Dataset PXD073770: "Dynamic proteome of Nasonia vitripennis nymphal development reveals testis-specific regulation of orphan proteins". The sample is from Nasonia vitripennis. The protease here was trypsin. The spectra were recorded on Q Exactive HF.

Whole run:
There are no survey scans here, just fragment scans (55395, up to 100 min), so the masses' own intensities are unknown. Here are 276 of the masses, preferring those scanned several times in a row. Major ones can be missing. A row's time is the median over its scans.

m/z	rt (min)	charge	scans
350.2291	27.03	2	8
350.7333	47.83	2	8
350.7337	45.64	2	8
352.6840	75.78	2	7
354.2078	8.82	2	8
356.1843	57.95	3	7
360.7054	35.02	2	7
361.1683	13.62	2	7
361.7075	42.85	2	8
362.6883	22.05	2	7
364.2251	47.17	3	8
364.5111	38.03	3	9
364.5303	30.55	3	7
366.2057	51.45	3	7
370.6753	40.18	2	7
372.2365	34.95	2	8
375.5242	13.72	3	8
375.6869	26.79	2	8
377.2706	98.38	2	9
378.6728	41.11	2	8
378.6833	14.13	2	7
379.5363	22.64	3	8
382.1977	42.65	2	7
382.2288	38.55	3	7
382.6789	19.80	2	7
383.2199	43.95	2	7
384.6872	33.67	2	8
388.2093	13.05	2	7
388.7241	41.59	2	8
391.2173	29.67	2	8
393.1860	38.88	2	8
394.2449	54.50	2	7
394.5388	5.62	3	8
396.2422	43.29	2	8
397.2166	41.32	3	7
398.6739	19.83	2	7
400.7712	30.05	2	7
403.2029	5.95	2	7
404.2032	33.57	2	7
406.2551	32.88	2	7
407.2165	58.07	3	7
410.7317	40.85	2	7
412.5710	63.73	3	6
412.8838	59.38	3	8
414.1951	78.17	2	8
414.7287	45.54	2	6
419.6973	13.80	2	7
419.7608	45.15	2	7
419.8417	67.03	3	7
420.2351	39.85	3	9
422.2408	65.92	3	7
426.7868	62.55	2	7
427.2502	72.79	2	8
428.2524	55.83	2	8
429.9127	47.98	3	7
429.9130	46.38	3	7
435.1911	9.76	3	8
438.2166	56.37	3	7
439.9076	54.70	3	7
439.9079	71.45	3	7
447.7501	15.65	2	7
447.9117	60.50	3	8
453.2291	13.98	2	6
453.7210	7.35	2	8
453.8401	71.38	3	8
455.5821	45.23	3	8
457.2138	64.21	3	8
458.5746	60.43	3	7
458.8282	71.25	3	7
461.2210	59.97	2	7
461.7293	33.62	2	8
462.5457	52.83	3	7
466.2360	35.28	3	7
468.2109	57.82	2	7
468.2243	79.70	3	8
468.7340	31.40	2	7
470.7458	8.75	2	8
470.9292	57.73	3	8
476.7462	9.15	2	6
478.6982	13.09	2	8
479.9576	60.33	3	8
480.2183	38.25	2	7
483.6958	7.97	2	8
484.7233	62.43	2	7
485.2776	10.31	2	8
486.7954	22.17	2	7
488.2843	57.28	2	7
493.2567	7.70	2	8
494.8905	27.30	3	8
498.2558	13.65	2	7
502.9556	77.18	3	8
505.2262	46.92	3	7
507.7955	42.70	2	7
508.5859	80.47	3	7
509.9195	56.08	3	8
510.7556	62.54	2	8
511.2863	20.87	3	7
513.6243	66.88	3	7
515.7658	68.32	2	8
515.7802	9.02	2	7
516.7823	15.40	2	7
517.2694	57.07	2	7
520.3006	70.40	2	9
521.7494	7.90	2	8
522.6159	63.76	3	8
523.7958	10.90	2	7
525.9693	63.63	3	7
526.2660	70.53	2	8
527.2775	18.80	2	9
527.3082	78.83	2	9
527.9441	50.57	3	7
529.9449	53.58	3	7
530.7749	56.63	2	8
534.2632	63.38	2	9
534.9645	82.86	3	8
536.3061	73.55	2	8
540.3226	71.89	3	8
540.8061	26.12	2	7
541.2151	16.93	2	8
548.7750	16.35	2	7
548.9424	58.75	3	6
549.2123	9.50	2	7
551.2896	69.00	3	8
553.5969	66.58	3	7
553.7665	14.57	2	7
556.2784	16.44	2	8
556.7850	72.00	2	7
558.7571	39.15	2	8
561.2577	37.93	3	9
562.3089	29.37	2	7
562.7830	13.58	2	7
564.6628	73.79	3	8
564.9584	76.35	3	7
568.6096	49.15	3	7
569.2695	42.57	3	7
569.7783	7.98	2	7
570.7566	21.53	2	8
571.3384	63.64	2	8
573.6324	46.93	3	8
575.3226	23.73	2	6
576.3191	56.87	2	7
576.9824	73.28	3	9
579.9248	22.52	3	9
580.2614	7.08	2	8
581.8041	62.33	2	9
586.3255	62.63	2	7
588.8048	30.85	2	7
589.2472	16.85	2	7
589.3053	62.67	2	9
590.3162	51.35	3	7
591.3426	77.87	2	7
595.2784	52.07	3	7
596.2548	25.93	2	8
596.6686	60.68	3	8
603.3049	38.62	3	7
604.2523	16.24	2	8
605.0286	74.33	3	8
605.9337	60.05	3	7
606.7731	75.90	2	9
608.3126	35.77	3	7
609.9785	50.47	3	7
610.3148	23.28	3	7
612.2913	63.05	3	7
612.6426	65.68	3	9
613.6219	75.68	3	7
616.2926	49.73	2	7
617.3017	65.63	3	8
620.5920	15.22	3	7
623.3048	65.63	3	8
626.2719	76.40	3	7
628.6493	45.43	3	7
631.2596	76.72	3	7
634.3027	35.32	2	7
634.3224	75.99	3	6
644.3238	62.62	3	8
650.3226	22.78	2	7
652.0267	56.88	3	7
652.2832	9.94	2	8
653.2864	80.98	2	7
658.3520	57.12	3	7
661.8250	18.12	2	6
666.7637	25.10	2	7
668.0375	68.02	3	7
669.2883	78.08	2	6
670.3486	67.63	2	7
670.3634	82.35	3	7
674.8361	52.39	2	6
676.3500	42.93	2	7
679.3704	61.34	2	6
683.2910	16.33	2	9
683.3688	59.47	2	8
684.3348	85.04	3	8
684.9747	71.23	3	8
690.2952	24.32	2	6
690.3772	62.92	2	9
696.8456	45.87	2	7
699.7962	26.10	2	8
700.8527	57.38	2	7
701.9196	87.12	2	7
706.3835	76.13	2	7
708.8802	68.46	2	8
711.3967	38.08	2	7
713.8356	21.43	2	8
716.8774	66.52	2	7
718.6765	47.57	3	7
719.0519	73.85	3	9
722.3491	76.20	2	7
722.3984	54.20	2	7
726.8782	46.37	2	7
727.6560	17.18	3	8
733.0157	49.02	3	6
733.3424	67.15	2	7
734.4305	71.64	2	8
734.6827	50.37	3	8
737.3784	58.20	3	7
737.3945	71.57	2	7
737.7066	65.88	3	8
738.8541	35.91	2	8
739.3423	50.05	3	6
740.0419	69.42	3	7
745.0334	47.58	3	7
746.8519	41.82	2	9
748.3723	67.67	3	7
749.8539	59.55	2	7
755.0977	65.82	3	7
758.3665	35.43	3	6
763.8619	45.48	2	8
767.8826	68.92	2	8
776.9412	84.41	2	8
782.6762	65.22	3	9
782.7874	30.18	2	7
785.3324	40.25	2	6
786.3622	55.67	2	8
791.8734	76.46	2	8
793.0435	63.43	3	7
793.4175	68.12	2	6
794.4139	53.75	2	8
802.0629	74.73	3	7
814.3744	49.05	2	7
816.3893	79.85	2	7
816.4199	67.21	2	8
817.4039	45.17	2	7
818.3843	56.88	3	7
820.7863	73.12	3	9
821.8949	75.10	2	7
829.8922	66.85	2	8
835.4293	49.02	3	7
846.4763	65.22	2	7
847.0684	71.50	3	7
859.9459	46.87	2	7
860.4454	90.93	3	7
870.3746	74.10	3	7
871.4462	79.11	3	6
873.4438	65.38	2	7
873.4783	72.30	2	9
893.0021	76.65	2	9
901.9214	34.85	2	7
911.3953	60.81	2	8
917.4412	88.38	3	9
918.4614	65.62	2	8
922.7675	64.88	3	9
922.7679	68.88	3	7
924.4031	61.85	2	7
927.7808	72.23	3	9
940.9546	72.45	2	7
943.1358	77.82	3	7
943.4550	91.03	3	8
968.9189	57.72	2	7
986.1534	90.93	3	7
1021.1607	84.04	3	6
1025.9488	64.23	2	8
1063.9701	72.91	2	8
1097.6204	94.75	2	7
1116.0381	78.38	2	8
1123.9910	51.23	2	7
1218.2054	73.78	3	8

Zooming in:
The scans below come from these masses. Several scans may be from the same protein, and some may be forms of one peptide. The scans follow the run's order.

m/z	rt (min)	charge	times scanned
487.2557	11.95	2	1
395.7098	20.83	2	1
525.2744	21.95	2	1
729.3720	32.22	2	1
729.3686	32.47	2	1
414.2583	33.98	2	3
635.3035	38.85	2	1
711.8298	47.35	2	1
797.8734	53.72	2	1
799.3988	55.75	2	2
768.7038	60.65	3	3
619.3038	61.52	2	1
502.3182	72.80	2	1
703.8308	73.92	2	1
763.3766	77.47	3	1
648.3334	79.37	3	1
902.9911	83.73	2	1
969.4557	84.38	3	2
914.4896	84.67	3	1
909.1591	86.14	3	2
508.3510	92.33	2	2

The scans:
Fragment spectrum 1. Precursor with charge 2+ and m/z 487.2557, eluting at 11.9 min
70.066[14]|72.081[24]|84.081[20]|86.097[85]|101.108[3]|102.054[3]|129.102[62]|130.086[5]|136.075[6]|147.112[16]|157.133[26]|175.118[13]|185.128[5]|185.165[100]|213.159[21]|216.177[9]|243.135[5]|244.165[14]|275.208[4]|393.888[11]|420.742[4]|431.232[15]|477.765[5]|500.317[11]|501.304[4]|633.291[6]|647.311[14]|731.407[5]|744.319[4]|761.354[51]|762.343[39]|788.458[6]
Ranking:
* LVNSEANAR (98%)
Fragment ions: y1 +R (175.12), y4 +ANA (431.23), y6 +SE (647.31), y7 +N (761.35), b2 +LV (213.16), y7-NH3 (744.32), a2 (185.17), immonium V (72.08), immonium L/I (86.10), immonium E (102.05)

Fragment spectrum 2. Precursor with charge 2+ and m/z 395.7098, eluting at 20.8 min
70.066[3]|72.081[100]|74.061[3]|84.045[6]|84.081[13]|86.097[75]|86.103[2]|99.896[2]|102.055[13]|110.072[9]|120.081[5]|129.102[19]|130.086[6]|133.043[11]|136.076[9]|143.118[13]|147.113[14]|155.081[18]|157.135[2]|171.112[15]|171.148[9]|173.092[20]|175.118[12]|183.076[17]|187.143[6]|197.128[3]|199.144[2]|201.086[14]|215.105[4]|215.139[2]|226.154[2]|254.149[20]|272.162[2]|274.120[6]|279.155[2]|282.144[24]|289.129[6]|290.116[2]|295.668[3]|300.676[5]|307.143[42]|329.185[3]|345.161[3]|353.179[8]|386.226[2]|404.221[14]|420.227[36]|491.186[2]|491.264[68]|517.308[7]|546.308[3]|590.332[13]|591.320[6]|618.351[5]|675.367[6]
Ranking:
* EAVALC(+57.02)K (99%)
Fragment ions: y1 +K (147.11), y2 +C(+57.02) (307.14), y3 +L (420.23), y4 +A (491.26), y5 +V (590.33), y5(2+) (295.67), b2 +EA (201.09), y1-H2O (129.10), y1-NH3 (130.09), y2-NH3 (290.12), b2-H2O (183.08), b3-H2O (282.14), b4-H2O (353.18), a1 (102.06), a2 (173.09), a3 (272.16), int AV-CO (143.12), int AV (171.11), int LC(+57.02) (274.12), int ALC(+57.02) (345.16), immonium V (72.08), immonium E-H2O (84.05), immonium K-NH3 (84.08), immonium L/I (86.10), immonium C(cam) (133.04)

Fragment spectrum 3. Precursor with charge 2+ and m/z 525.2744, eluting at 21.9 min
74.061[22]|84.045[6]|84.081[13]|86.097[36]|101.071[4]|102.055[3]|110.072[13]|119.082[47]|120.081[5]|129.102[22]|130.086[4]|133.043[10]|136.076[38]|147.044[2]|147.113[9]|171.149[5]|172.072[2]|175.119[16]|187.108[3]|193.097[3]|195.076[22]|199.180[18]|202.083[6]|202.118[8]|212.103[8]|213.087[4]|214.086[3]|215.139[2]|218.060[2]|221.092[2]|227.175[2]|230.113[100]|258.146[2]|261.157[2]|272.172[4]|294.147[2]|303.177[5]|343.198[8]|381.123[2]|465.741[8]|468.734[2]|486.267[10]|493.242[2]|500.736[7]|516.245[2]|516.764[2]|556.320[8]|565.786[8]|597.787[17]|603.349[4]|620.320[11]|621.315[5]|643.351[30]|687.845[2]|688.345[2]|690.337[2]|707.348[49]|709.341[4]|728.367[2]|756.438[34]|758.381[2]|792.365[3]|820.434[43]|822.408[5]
Ranking:
* TQISGM(+15.99)IQR (99%)
Fragment ions: y1 +R (175.12), y2 +Q (303.18), y5 +GM(+15.99)I (620.32), y6 +S (707.35), y7 +I (820.43), b2 +TQ (230.11), b3 +I (343.20), y5-CH4SO (556.32), y6-CH4SO (643.35), y7-CH4SO (756.44), y8-H2O(2+) (465.74), b2-H2O (212.10), b2-NH3 (213.09), a1 (74.06), a2 (202.12), precursor-NH3(2+) (516.76), int ISG (258.15), immonium Q-NH3 (84.05), immonium L/I (86.10), immonium Q (101.07)

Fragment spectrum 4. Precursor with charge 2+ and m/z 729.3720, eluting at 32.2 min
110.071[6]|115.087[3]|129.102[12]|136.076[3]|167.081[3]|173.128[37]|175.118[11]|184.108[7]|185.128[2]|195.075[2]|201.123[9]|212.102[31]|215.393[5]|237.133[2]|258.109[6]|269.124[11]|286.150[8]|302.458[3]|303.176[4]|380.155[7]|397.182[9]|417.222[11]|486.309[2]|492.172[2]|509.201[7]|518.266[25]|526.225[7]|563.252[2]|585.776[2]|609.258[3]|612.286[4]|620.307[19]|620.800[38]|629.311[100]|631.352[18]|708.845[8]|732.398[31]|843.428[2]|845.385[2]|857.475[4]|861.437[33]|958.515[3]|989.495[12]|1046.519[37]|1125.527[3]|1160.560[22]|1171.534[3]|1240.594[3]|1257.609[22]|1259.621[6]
Ranking:
* SLPNGQETLTNQR (99%)
Fragment ions: y1 +R (175.12), y2 +Q (303.18), y3 +N (417.22), y4 +T (518.27), y5 +L (631.35), y6 +T (732.40), y7 +E (861.44), y8 +Q (989.50), y9 +G (1046.52), y10 +N (1160.56), y11 +P (1257.61), y11(2+) (629.31), b2 +SL (201.12), y2-NH3 (286.15), y7-H2O (843.43), y11-NH3 (1240.59), y11-H2O(2+) (620.31), y11-NH3(2+) (620.80), a2 (173.13), int PN-CO (184.11), int PN (212.10), int QE (258.11), int PNG (269.12), int PNGQ (397.18), int PNGQE (526.23)

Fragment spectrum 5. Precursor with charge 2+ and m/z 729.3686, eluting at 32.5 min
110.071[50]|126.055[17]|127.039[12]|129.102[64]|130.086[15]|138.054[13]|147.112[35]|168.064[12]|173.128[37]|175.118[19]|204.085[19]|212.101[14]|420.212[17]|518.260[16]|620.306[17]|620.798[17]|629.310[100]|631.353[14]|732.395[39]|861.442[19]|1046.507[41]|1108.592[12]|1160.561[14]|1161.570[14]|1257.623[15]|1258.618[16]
The same precursor as scan 4 and at about the same time. Recurring here: that scan's y4, y5, y6, y7, y9, y10, y11 and y11(2+).
Ranking:
* SLPNGQETLTNQR (99%)
Fragment ions: y1 +R (175.12), y4 +TNQ (518.26), y5 +L (631.35), y6 +T (732.40), y7 +E (861.44), y9 +GQ (1046.51), y10 +N (1160.56), y11 +P (1257.62), y11(2+) (629.31), y11-H2O(2+) (620.31), y11-NH3(2+) (620.80), a2 (173.13), int PN (212.10), y10 M+1 (1161.57), y11 M+1 (1258.62)

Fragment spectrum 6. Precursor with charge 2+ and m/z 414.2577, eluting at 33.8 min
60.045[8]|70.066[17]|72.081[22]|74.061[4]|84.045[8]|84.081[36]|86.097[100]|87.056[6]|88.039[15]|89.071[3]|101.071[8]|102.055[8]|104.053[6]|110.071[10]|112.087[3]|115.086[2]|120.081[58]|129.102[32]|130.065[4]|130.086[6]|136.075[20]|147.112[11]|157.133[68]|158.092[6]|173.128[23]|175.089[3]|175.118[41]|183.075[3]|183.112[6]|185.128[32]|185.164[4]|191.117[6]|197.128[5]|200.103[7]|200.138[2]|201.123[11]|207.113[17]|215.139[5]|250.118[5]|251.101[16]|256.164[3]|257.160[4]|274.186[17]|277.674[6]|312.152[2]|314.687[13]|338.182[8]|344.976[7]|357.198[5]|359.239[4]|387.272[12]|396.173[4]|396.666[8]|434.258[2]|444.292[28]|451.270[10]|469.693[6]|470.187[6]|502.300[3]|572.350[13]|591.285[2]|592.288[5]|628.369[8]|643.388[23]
Ranking:
* ALAQGLVR (99%)
Fragment ions: y1 +R (175.12), y2 +V (274.19), y3 +L (387.27), y4 +G (444.29), y5 +Q (572.35), y6 +A (643.39), b2 +AL (185.13), b3 +A (256.16), y1-NH3 (158.09), y2-NH3 (257.16), a2 (157.13), int AQ (200.10), immonium V (72.08), immonium Q-NH3 (84.05), immonium L/I (86.10), immonium Q (101.07), immonium R-NH3 (112.09)

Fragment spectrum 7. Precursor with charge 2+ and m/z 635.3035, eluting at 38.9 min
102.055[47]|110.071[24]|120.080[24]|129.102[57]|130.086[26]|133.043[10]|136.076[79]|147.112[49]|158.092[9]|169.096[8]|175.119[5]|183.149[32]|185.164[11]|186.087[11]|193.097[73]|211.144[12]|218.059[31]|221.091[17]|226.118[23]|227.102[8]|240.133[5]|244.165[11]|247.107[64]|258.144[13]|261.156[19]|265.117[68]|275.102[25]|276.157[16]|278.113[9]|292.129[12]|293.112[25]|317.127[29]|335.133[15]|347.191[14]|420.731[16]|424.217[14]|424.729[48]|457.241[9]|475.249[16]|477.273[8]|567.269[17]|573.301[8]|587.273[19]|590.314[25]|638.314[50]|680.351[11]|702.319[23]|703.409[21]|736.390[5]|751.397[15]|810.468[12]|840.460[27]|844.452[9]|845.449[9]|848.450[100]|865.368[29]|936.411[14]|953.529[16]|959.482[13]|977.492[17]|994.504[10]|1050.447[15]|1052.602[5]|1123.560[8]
Ranking:
* EYEPIYQAEK (99%)
Fragment ions: y1 +K (147.11), y2 +E (276.16), y3 +A (347.19), y4 +Q (475.25), y5 +Y (638.31), y6 +I (751.40), y7 +P (848.45), y7(2+) (424.73), y8 +E (977.49), b2 +EY (293.11), y1-H2O (129.10), y1-NH3 (130.09), y2-H2O (258.14), y4-H2O (457.24), y8-H2O (959.48), b2-H2O (275.10), a1 (102.06), a2 (265.12), int PI-CO (183.15), int PI (211.14), int EP (227.10), int YQ (292.13), int PIYQA (573.30), immonium Y (136.08)
Looks chimeric with: GC(+57.02)VLHISNLEK, charge 2, m/z 635.34; its peaks: b2 (218.06), b3 (317.13), b5 (567.27), y5 (590.31), b6 (680.35), y7 (840.46), y9 (1052.60), b10 (1123.56)

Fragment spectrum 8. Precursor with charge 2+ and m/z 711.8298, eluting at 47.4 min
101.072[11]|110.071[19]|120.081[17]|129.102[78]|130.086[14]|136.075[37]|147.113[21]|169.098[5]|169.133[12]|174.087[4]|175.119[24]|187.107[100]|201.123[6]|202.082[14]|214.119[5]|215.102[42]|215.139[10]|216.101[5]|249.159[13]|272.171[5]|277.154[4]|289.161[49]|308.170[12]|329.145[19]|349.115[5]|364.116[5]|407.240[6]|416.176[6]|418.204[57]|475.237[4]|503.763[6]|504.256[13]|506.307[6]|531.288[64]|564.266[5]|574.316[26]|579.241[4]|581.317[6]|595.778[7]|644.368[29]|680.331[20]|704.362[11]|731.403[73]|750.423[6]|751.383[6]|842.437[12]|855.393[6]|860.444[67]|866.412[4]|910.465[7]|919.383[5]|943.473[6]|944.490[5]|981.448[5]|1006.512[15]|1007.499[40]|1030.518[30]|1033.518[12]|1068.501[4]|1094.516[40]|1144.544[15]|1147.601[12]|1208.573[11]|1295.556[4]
Ranking:
* DVNSM(+15.99)ESLLENR (99%)
Fragment ions: y1 +R (175.12), y2 +N (289.16), y3 +E (418.20), y4 +L (531.29), y5 +L (644.37), y6 +S (731.40), y7 +E (860.44), y9 +SM(+15.99) (1094.52), b2 +DV (215.10), b3 +N (329.15), b4 +S (416.18), y7-H2O (842.44), y9-CH4SO (1030.52), y10-H2O(2+) (595.78), a2 (187.11), int NS-CO (174.09), int SL (201.12), int NS (202.08), int VN (214.12), int NSM(+15.99) (349.12), int SM(+15.99)E (364.12)
Looks chimeric with: LGHVVMGGQSASPYQQLTEK, charge 3, m/z 710.69; its peaks: y1 (147.11), b3 (308.17), b4 (407.24), b5 (506.31), y8 (1006.51)

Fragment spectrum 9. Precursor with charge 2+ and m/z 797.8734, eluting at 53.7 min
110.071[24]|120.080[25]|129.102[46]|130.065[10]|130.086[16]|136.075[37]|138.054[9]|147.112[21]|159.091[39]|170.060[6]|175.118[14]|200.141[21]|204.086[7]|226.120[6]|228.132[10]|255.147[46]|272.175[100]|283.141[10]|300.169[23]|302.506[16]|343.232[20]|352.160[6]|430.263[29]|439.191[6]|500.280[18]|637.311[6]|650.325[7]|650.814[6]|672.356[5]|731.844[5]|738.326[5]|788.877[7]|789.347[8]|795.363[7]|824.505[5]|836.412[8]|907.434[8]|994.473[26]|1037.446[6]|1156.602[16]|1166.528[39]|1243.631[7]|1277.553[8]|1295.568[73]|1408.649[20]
Ranking:
* WLEGDSANYESPVK (99%)
Fragment ions: y1 +K (147.11), y3 +PV (343.23), y4 +S (430.26), y7 +NYE (836.41), y9 +SA (994.47), y11 +GD (1166.53), y12 +E (1295.57), y13 +L (1408.65), b2 +WL (300.17), y1-H2O (129.10), y1-NH3 (130.09), y12-H2O (1277.55), a2 (272.18), immonium Y (136.08), immonium W (159.09)

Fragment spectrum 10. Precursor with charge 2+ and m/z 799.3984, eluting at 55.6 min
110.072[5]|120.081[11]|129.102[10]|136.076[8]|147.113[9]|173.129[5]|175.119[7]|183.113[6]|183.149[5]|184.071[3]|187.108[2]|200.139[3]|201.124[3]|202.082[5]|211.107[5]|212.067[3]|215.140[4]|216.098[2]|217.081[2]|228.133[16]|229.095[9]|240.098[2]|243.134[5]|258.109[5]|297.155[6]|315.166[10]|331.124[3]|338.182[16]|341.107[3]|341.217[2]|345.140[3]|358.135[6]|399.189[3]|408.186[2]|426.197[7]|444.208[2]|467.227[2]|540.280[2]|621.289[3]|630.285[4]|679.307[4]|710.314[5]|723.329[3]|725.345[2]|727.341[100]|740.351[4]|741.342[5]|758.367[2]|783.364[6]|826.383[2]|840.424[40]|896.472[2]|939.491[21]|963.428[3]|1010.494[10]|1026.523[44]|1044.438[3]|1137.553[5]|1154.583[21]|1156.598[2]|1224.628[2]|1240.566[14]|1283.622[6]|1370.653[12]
Ranking:
* LNSEQSVIPYEYR (99%)
Fragment ions: y1 +R (175.12), y2 +Y (338.18), y3 +E (467.23), y4 +Y (630.29), y5 +P (727.34), y6 +I (840.42), y7 +V (939.49), y8 +S (1026.52), y9 +Q (1154.58), y10 +E (1283.62), y11 +S (1370.65), b2 +LN (228.13), b3 +S (315.17), b4 +E (444.21), b7 +QSV (758.37), y5-NH3 (710.31), y9-NH3 (1137.55), b2-NH3 (211.11), b3-H2O (297.16), b4-H2O (426.20), b7-H2O (740.35), b7-NH3 (741.34), a2 (200.14), int NS-H2O (184.07), int SV (187.11), int NS (202.08), int QS (216.10), int SE (217.08), int EQ-H2O (240.10), int EQ (258.11), int NSE (331.12), int SEQ (345.14), immonium Y (136.08)

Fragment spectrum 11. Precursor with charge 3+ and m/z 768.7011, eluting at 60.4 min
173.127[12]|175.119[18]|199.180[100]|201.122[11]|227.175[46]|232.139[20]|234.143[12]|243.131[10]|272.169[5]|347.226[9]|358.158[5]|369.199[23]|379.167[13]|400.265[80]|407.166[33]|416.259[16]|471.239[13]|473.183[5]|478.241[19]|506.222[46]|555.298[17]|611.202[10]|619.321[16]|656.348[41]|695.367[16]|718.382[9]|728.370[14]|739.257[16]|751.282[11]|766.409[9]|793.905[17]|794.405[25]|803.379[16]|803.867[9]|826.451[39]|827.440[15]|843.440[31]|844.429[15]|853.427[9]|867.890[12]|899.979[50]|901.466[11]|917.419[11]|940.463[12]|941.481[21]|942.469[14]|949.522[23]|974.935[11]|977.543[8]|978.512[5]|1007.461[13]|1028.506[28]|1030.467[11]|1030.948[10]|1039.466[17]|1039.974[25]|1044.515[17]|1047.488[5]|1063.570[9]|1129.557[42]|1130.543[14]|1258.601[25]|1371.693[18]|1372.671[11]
Ranking:
* IIEDVESM(+15.99)LETSDGITSVHGR (90%)
Fragment ions: y1 +R (175.12), y2 +G (232.14), y3 +H (369.20), y5 +SV (555.30), y6 +T (656.35), y8 +GI (826.45), y9 +D (941.48), y10 +S (1028.51), y11 +T (1129.56), y12 +E (1258.60), y13 +L (1371.69), y15(2+) +SM(+15.99) (803.38), y16(2+) +E (867.89), y19(2+) +EDV (1039.47), b2 +II (227.18), b4 +ED (471.24), y19-H2O(2+) (1030.47), y19-NH3(2+) (1030.95), a2 (199.18), int IE (243.13), int IED (358.16), y19(2+) M+1 (1039.97)

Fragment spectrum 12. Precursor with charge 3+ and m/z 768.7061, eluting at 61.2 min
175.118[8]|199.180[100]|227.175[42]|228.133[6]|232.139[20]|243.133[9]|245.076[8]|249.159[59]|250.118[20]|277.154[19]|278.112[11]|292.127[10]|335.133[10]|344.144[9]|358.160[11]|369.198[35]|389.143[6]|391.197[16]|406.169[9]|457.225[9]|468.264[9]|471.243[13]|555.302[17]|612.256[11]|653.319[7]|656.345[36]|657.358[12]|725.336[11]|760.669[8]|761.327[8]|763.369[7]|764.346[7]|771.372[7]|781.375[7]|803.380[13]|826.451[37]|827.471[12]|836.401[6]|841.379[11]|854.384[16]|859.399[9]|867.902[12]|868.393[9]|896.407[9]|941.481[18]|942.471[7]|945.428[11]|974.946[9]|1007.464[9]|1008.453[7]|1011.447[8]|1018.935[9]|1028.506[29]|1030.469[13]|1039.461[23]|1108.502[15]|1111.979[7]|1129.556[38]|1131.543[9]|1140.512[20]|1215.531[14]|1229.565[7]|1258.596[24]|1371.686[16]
Same precursor as scan 11. Recurring here: that scan's y9, y10, y11, y12, y13, y15(2+), y16(2+) and y19(2+).
Ranking:
* IIEDVESM(+15.99)LETSDGITSVHGR (99%)
Fragment ions: y1 +R (175.12), y2 +G (232.14), y3 +H (369.20), y4 +V (468.26), y5 +S (555.30), y6 +T (656.35), y8 +GI (826.45), y9 +D (941.48), y10 +S (1028.51), y11 +T (1129.56), y12 +E (1258.60), y13 +L (1371.69), y15(2+) +SM(+15.99) (803.38), y16(2+) +E (867.90), y18(2+) +DV (974.95), y19(2+) +E (1039.46), b2 +II (227.18), b4 +ED (471.24), y19-CH4SO(2+) (1007.46), y19-H2O(2+) (1030.47), a2 (199.18), int IE (243.13), int ED (245.08), int EDV (344.14), int IED (358.16), int IEDV (457.23)

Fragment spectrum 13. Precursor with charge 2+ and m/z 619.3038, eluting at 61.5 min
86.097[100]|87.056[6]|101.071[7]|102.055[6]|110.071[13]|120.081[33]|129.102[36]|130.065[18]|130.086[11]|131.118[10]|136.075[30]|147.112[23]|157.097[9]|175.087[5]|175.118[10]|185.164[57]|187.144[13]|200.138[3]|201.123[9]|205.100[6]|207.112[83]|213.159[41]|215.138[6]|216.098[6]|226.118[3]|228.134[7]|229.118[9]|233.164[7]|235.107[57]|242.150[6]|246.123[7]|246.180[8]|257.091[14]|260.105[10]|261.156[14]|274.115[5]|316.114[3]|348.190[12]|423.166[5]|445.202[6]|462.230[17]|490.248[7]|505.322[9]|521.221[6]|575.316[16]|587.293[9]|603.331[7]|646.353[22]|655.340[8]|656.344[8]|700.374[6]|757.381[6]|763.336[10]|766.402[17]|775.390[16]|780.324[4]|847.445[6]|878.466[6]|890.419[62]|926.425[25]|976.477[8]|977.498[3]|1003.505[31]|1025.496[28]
Ranking:
* SFIDEALNSGGK (99%)
Fragment ions: y1 +K (147.11), y3 +GG (261.16), y5 +NS (462.23), y6 +L (575.32), y7 +A (646.35), y8 +E (775.39), y10 +ID (1003.51), b2 +SF (235.11), b3 +I (348.19), b8 (890.42), y1-H2O (129.10), y1-NH3 (130.09), y8-H2O (757.38), b4-H2O (445.20), a2 (207.11), int LN-CO (200.14), int ID-CO (201.12), int LN (228.13), int ID (229.12), int DEA (316.11), immonium L/I (86.10), immonium N (87.06), immonium E (102.06), immonium F (120.08)
Looks chimeric with: LVVC(+57.02)YIEDVK, charge 2, m/z 619.33; its peaks: b2 (213.16), y2 (246.18), y4 (490.25), y5 (603.33), y7 (926.43), y8 (1025.50)

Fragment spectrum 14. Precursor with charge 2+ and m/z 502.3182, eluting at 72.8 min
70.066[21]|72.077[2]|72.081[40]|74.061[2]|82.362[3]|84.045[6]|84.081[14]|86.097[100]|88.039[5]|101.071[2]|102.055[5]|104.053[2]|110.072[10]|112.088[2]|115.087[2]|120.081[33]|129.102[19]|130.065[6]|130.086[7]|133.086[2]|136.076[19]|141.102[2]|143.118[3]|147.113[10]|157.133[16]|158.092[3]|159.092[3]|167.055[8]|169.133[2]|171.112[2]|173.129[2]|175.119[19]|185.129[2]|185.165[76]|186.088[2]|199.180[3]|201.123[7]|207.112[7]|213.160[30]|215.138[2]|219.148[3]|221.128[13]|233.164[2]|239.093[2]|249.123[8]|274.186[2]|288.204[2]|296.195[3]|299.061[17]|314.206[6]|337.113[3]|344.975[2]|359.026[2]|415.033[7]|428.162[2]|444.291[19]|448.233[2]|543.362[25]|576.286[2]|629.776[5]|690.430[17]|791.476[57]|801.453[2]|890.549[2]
Ranking:
* LVTFVGLVR (99%)
Fragment ions: y1 +R (175.12), y2 +V (274.19), y4 +GL (444.29), y5 +V (543.36), y6 +F (690.43), y7 +T (791.48), y8 +V (890.55), b2 +LV (213.16), b3 +T (314.21), y1-NH3 (158.09), b3-H2O (296.20), a2 (185.17), int GL-CO (143.12), int GL (171.11), int VT-CO (173.13), int VT (201.12), int TF-CO (221.13), int TF (249.12), immonium V (72.08), immonium T (74.06), immonium L/I (86.10), immonium R-NH3 (112.09), immonium F (120.08)

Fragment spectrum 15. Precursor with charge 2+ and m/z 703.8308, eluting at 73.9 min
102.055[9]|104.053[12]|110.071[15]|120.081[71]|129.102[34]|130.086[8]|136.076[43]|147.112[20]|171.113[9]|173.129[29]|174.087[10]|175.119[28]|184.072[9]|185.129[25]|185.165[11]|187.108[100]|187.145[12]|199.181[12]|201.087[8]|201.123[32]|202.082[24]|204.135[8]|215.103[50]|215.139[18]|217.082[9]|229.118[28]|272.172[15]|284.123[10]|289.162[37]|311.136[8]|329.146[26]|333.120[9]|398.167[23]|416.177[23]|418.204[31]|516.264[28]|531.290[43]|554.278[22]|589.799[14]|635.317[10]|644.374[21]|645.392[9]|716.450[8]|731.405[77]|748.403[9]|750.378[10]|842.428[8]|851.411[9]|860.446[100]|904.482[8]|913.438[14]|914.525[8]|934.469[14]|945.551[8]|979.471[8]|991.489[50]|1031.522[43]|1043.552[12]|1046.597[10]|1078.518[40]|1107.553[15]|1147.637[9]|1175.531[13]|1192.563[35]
Compared with scan 8, the neutral mass is about 16.00 Da lighter. Recurring here: that scan's b4, y1, y2, y3, y4, y5, y6 and y7. Shifted by that mass: that scan's y9 to 1078.52.
Ranking:
* DVNSMESLLENR (99%)
Fragment ions: y1 +R (175.12), y2 +N (289.16), y3 +E (418.20), y4 +L (531.29), y5 +L (644.37), y6 +S (731.41), y7 +E (860.45), y8 +M (991.49), y9 +S (1078.52), y10 +N (1192.56), b2 +DV (215.10), b3 +N (329.15), b4 +S (416.18), y7-H2O (842.43), y10-NH3 (1175.53), b3-H2O (311.14), b4-H2O (398.17), a2 (187.11), int SL-CO (173.13), int NS-CO (174.09), int NS-H2O (184.07), int SL (201.12), int NS (202.08), int ES (217.08), int NSM (333.12), immonium E (102.06), immonium M (104.05)

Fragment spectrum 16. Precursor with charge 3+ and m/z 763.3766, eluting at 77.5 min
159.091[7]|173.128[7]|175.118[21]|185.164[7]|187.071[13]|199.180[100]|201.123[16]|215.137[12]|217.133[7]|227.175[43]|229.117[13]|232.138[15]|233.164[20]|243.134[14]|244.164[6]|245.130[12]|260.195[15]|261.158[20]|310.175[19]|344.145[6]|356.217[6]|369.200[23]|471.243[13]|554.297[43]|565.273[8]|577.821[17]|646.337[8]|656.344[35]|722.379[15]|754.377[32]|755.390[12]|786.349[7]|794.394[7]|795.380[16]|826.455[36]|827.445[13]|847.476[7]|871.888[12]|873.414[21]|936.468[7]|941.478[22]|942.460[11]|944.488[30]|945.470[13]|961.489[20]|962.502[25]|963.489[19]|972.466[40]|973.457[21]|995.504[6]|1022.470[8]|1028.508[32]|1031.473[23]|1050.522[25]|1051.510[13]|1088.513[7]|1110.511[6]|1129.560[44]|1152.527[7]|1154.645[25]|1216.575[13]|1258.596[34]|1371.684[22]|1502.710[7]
Against scan 11, this peptide measures about 15.97 Da lighter. Recurring here: that scan's y3, y6, y8, y9, y10, y11, y12 and y13. Shifted by that mass, divided by the ion's charge: scan 11's y15(2+) to 795.38, y19(2+) to 1031.47.
Ranking:
* IIEDVESMLETSDGITSVHGR (99%)
Fragment ions: y1 +R (175.12), y2 +G (232.14), y3 +H (369.20), y6 +TSV (656.34), y8 +GI (826.46), y9 +D (941.48), y10 +S (1028.51), y11 +T (1129.56), y11(2+) (565.27), y12 +E (1258.60), y13 +L (1371.68), y14 +M (1502.71), y15(2+) +S (795.38), y19(2+) (1031.47), b2 +II (227.18), b3 +E (356.22), b4 +D (471.24), y19-H2O(2+) (1022.47), a2 (199.18), int VE-CO (201.12), int IT (215.14), int VE (229.12), int IE (243.13), int ML (245.13), int EDV (344.15)

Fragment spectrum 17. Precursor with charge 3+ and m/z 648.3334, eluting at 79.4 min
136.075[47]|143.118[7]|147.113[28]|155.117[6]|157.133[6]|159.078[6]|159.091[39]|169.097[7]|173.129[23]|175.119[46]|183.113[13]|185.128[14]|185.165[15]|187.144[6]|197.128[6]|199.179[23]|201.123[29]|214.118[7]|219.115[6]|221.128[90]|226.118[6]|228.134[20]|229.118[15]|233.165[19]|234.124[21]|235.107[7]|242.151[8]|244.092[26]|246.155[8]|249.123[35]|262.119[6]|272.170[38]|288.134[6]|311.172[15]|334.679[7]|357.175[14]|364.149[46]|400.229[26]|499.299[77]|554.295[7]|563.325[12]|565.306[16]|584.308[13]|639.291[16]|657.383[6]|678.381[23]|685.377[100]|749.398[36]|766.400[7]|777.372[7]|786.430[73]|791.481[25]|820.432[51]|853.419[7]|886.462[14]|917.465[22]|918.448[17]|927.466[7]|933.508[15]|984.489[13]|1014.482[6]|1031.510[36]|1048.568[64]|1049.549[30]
Ranking:
* GAIDQVAGTVNMTWVQPR (99%)
Fragment ions: y1 +R (175.12), y2 +P (272.17), y3 +Q (400.23), y4 +V (499.30), y5 +W (685.38), y6 +T (786.43), y7 +M (917.47), y8 +N (1031.51), b3 +GAI (242.15), b4 +D (357.18), b6 +QV (584.31), y5-NH3(2+) (334.68), y8-NH3 (1014.48), int VAG (228.13), immonium W (159.09)

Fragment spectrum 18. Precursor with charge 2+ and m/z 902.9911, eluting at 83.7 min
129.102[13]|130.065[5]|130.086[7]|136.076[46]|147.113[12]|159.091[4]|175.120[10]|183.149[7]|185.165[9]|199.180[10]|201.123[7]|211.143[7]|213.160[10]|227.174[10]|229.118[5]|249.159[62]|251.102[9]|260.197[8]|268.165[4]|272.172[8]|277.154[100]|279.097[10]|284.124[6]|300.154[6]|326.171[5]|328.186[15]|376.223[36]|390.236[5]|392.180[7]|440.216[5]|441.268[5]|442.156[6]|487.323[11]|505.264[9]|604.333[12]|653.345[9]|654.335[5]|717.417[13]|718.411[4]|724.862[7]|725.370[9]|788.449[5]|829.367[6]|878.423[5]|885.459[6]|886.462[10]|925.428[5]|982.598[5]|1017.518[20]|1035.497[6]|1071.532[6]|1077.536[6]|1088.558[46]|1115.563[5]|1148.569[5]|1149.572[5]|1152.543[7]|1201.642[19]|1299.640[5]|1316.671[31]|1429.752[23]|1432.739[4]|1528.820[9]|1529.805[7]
Ranking:
* YLVLDIADNATENIIK (99%)
Fragment ions: y1 +K (147.11), y2 +I (260.20), y4 +NI (487.32), y11 (1201.64), y12 +D (1316.67), y13 +L (1429.75), y14 +V (1528.82), b2 +YL (277.15), b3 +V (376.22), b5 +LD (604.33), b6 +I (717.42), b7 +A (788.45), b9 +DN (1017.52), b10 +A (1088.56), y1-H2O (129.10), y1-NH3 (130.09), y12-NH3 (1299.64), b10-NH3 (1071.53), a2 (249.16), int LV-CO (185.17), int II-CO (199.18), int LD-CO (201.12), int LV (213.16), int II (227.17), int LD (229.12), int DIA (300.15), int VLD (328.19), int LVLD (441.27), immonium Y (136.08)

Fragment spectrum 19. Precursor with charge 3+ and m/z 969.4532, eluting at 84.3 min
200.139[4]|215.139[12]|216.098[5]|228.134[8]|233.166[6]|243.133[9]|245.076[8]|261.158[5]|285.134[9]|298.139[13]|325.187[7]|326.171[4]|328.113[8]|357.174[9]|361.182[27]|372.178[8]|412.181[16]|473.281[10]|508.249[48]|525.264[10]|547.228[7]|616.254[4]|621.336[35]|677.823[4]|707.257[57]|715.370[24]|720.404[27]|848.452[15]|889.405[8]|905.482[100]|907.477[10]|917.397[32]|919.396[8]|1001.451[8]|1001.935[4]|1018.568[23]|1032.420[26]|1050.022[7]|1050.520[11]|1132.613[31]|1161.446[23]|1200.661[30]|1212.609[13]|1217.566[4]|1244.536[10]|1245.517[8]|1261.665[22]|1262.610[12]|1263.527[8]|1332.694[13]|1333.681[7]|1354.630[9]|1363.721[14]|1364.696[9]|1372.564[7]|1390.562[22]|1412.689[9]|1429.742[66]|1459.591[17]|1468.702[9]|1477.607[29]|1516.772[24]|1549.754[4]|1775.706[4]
Ranking:
* HFDFC(+57.02)PIDETQSPAENLGQVIFGER (99%)
Fragment ions: y3 +GER (361.18), y4 +F (508.25), y5 +I (621.34), y6 +V (720.40), y7 +Q (848.45), y8 +G (905.48), y9 +L (1018.57), y10 +N (1132.61), y11 +E (1261.67), y12 +A (1332.69), y13 +P (1429.74), y13(2+) (715.37), y14 +S (1516.77), b2 +HF (285.13), b4 +DF (547.23), b5 +C(+57.02) (707.26), b7 +PI (917.40), b8 +D (1032.42), b9 +E (1161.45), b11 +TQ (1390.56), b12 +S (1477.61), b17(2+) (1001.45), y13-NH3 (1412.69), b11-H2O (1372.56), b12-H2O (1459.59), a7 (889.41), int NL-CO (200.14), int QS (216.10), int NL (228.13), int IF-CO (233.17), int DE (245.08), int IF (261.16), int PAE (298.14), int PID (326.17), int ENL (357.17), int PAEN (412.18), int PAENL (525.26)

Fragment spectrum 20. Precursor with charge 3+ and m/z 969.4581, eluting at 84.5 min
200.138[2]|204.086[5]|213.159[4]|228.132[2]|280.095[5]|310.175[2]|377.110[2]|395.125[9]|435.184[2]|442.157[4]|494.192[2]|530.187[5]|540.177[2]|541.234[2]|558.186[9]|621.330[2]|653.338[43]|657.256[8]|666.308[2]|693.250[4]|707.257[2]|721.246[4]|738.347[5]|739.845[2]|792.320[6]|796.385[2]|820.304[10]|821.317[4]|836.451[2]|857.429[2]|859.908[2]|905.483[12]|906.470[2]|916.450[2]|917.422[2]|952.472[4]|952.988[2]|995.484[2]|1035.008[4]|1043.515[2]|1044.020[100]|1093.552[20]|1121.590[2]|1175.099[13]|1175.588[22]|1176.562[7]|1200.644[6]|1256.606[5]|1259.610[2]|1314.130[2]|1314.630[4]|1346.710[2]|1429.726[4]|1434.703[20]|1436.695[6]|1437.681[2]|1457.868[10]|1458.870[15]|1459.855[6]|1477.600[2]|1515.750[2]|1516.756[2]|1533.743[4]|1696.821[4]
Same precursor as scan 19 and at about the same time. The peaks in common include that scan's b5, b12, y5, y8, y13 and y14.
Ranking:
* HFDFC(+57.02)PIDETQSPAENLGQVIFGER (90%)
Fragment ions: y5 (621.33), y8 +GQV (905.48), y13 (1429.73), y14 +S (1516.76), y18(2+) (995.48), b5 (707.26), b12 (1477.60), y19-NH3(2+) (1043.52)

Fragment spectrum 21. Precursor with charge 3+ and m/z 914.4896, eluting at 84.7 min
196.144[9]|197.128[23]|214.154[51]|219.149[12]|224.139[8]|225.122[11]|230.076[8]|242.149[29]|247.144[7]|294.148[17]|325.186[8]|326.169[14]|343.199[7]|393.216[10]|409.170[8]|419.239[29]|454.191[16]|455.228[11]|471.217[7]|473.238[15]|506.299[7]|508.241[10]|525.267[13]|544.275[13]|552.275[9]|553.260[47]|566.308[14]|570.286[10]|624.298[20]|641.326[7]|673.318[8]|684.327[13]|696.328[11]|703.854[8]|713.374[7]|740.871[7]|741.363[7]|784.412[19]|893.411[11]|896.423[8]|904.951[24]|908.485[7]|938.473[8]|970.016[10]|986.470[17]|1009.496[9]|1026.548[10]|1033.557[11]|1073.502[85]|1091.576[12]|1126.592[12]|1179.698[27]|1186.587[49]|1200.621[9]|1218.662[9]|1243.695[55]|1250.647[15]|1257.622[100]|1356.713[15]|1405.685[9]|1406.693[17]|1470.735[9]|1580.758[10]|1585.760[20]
Ranking:
* QLTFAEISQETHLPIGEVELLVM(+15.99)K (90%)
Fragment ions: y2 +M(+15.99)K (294.15), y3 +V (393.22), y4 +L (506.30), y9 (1033.56), y11 +PI (1243.70), y17(2+) (970.02), y18(2+) +I (1026.55), y20(2+) +AE (1126.59), y22(2+) +TF (1250.65), b2 +QL (242.15), b3 +T (343.20), y11-CH4SO (1179.70), b2-H2O (224.14), b2-NH3 (225.12), b3-H2O (325.19), b3-NH3 (326.17), b4-NH3 (473.24), b5-NH3 (544.28), b6-NH3 (673.32), b12-H2O(2+) (684.33), b13-H2O(2+) (740.87), b13-NH3(2+) (741.36), a2 (214.15), precursor-H2O(3+) (908.49)

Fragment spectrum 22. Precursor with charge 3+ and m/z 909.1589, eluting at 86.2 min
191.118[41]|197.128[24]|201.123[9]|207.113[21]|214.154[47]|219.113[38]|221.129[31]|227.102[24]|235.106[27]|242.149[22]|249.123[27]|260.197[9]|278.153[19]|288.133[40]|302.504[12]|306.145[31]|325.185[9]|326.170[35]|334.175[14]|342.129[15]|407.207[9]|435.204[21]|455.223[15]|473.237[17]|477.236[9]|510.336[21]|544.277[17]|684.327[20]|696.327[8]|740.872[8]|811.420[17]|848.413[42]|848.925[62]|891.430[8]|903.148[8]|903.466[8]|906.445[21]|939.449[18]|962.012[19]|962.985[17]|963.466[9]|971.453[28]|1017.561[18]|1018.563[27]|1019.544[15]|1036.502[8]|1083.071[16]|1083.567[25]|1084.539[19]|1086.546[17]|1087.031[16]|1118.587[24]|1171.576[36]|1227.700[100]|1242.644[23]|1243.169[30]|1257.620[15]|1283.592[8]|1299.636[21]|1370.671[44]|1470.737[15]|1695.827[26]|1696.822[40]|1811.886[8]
Against scan 21, this peptide measures about 15.99 Da lighter. Recurring here: that scan's b2. Shifted by that mass, divided by the ion's charge: scan 21's y2 to 278.15, y9 to 1017.56, y11 to 1227.70, y17(2+) to 962.01, y18(2+) to 1018.56.
Ranking:
* QLTFAEISQETHLPIGEVELLVMK (90%)
Fragment ions: y2 +MK (278.15), y9 (1017.56), y11 +PI (1227.70), y17(2+) (962.01), y18(2+) +I (1018.56), y19(2+) +E (1083.07), y22(2+) +TFA (1242.64), b2 +QL (242.15), b20(2+) (1118.59), b3-H2O (325.19), b3-NH3 (326.17), b4-NH3 (473.24), b5-NH3 (544.28), b12-H2O(2+) (684.33), b13-H2O(2+) (740.87), a2 (214.15), precursor-H2O(3+) (903.15), precursor-NH3(3+) (903.47), y19(2+) M+1 (1083.57)
Looks chimeric with: AFSFVTFLDPEVAQSLC(+57.02)GEDHIIK, charge 3, m/z 908.46; its peaks: b2 (219.11), y2 (260.20), b3 (306.15), y4 (510.34), y8 (971.45), y9 (1084.54), y10 (1171.58), y11 (1299.64), y12 (1370.67), y15 (1695.83)

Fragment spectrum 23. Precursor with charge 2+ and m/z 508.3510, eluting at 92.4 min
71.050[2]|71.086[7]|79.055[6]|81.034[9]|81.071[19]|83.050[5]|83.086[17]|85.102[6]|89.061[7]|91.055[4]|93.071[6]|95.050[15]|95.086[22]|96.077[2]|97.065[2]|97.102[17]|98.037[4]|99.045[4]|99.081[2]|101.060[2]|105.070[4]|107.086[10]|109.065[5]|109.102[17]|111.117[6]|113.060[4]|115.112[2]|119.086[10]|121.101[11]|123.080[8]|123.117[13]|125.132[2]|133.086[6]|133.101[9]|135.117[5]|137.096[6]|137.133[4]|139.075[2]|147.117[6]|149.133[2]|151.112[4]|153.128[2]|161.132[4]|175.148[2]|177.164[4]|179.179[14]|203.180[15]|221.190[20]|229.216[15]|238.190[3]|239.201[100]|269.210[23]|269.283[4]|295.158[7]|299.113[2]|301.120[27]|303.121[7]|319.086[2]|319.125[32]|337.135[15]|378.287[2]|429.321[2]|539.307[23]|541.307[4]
Ranking: no peptide assigned

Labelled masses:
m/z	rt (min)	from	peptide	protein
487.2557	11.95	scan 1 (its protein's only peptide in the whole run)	LVNSEANAR	Pleckstrin homology domain-containing family F member 2 (A0A7M7G723) (rests on one peptide)
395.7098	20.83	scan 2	EAVALC(+57.02)K	26S proteasome non-ATPase regulatory subunit 13 (A0A7M7QNS7)
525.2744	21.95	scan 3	TQISGM(+15.99)IQR	26S proteasome non-ATPase regulatory subunit 13 (A0A7M7QNS7)
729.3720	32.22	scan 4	SLPNGQETLTNQR	Serine/threonine/tyrosine-interacting protein (A0A7M7G7K1)
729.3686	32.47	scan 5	SLPNGQETLTNQR	Serine/threonine/tyrosine-interacting protein (A0A7M7G7K1)
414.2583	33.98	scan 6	ALAQGLVR	26S proteasome non-ATPase regulatory subunit 13 (A0A7M7QNS7)
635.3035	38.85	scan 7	EYEPIYQAEK	Serine/threonine/tyrosine-interacting protein (A0A7M7G7K1)
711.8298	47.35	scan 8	DVNSM(+15.99)ESLLENR	26S proteasome non-ATPase regulatory subunit 13 (A0A7M7QNS7)
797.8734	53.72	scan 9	WLEGDSANYESPVK	Replication protein A C-terminal domain-containing protein (A0A7M6UM25)
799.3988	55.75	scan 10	LNSEQSVIPYEYR	Transmembrane 9 superfamily member (A0A7M7H5Y5)
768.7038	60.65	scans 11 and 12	IIEDVESM(+15.99)LETSDGITSVHGR	26S proteasome non-ATPase regulatory subunit 13 (A0A7M7QNS7)
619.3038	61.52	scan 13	SFIDEALNSGGK	Serine/threonine/tyrosine-interacting protein (A0A7M7G7K1)
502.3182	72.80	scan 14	LVTFVGLVR	Replication protein A C-terminal domain-containing protein (A0A7M6UM25)
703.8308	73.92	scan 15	DVNSMESLLENR	26S proteasome non-ATPase regulatory subunit 13 (A0A7M7QNS7)
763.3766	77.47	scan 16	IIEDVESMLETSDGITSVHGR	26S proteasome non-ATPase regulatory subunit 13 (A0A7M7QNS7)
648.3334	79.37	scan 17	GAIDQVAGTVNMTWVQPR	26S proteasome non-ATPase regulatory subunit 13 (A0A7M7QNS7)
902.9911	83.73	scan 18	YLVLDIADNATENIIK	Serine/threonine/tyrosine-interacting protein (A0A7M7G7K1)
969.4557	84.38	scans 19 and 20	HFDFC(+57.02)PIDETQSPAENLGQVIFGER	Transmembrane 9 superfamily member (A0A7M7H5Y5)
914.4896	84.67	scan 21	QLTFAEISQETHLPIGEVELLVM(+15.99)K	26S proteasome non-ATPase regulatory subunit 13 (A0A7M7QNS7)
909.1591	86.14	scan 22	QLTFAEISQETHLPIGEVELLVMK	26S proteasome non-ATPase regulatory subunit 13 (A0A7M7QNS7)
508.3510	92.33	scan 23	unknown	-

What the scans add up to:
- Scans 2, 3, 6, 8, 11, 12, 15, 16, 17, 21 and 22: 7 peptides of 26S proteasome non-ATPase regulatory subunit 13 (A0A7M7QNS7). These scans cover residues 116-122, 142-162, 298-347, 352-360 and 367-378 of its 385 residues.
- Scans 4, 5, 7, 13 and 18: 4 peptides of Serine/threonine/tyrosine-interacting protein (100121993, A0A7M7G7K1). These scans cover residues 97-112, 119-130 and 184-206 of its 232 residues.
- Scans 9 and 14: 2 peptides of Replication protein A C-terminal domain-containing protein (A0A7M6UM25). These scans cover residues 63-71 and 96-109 of its 253 residues.
- Scans 10, 19 and 20: 2 peptides of Transmembrane 9 superfamily member (A0A7M7H5Y5). These scans cover residues 50-87 of its 664 residues.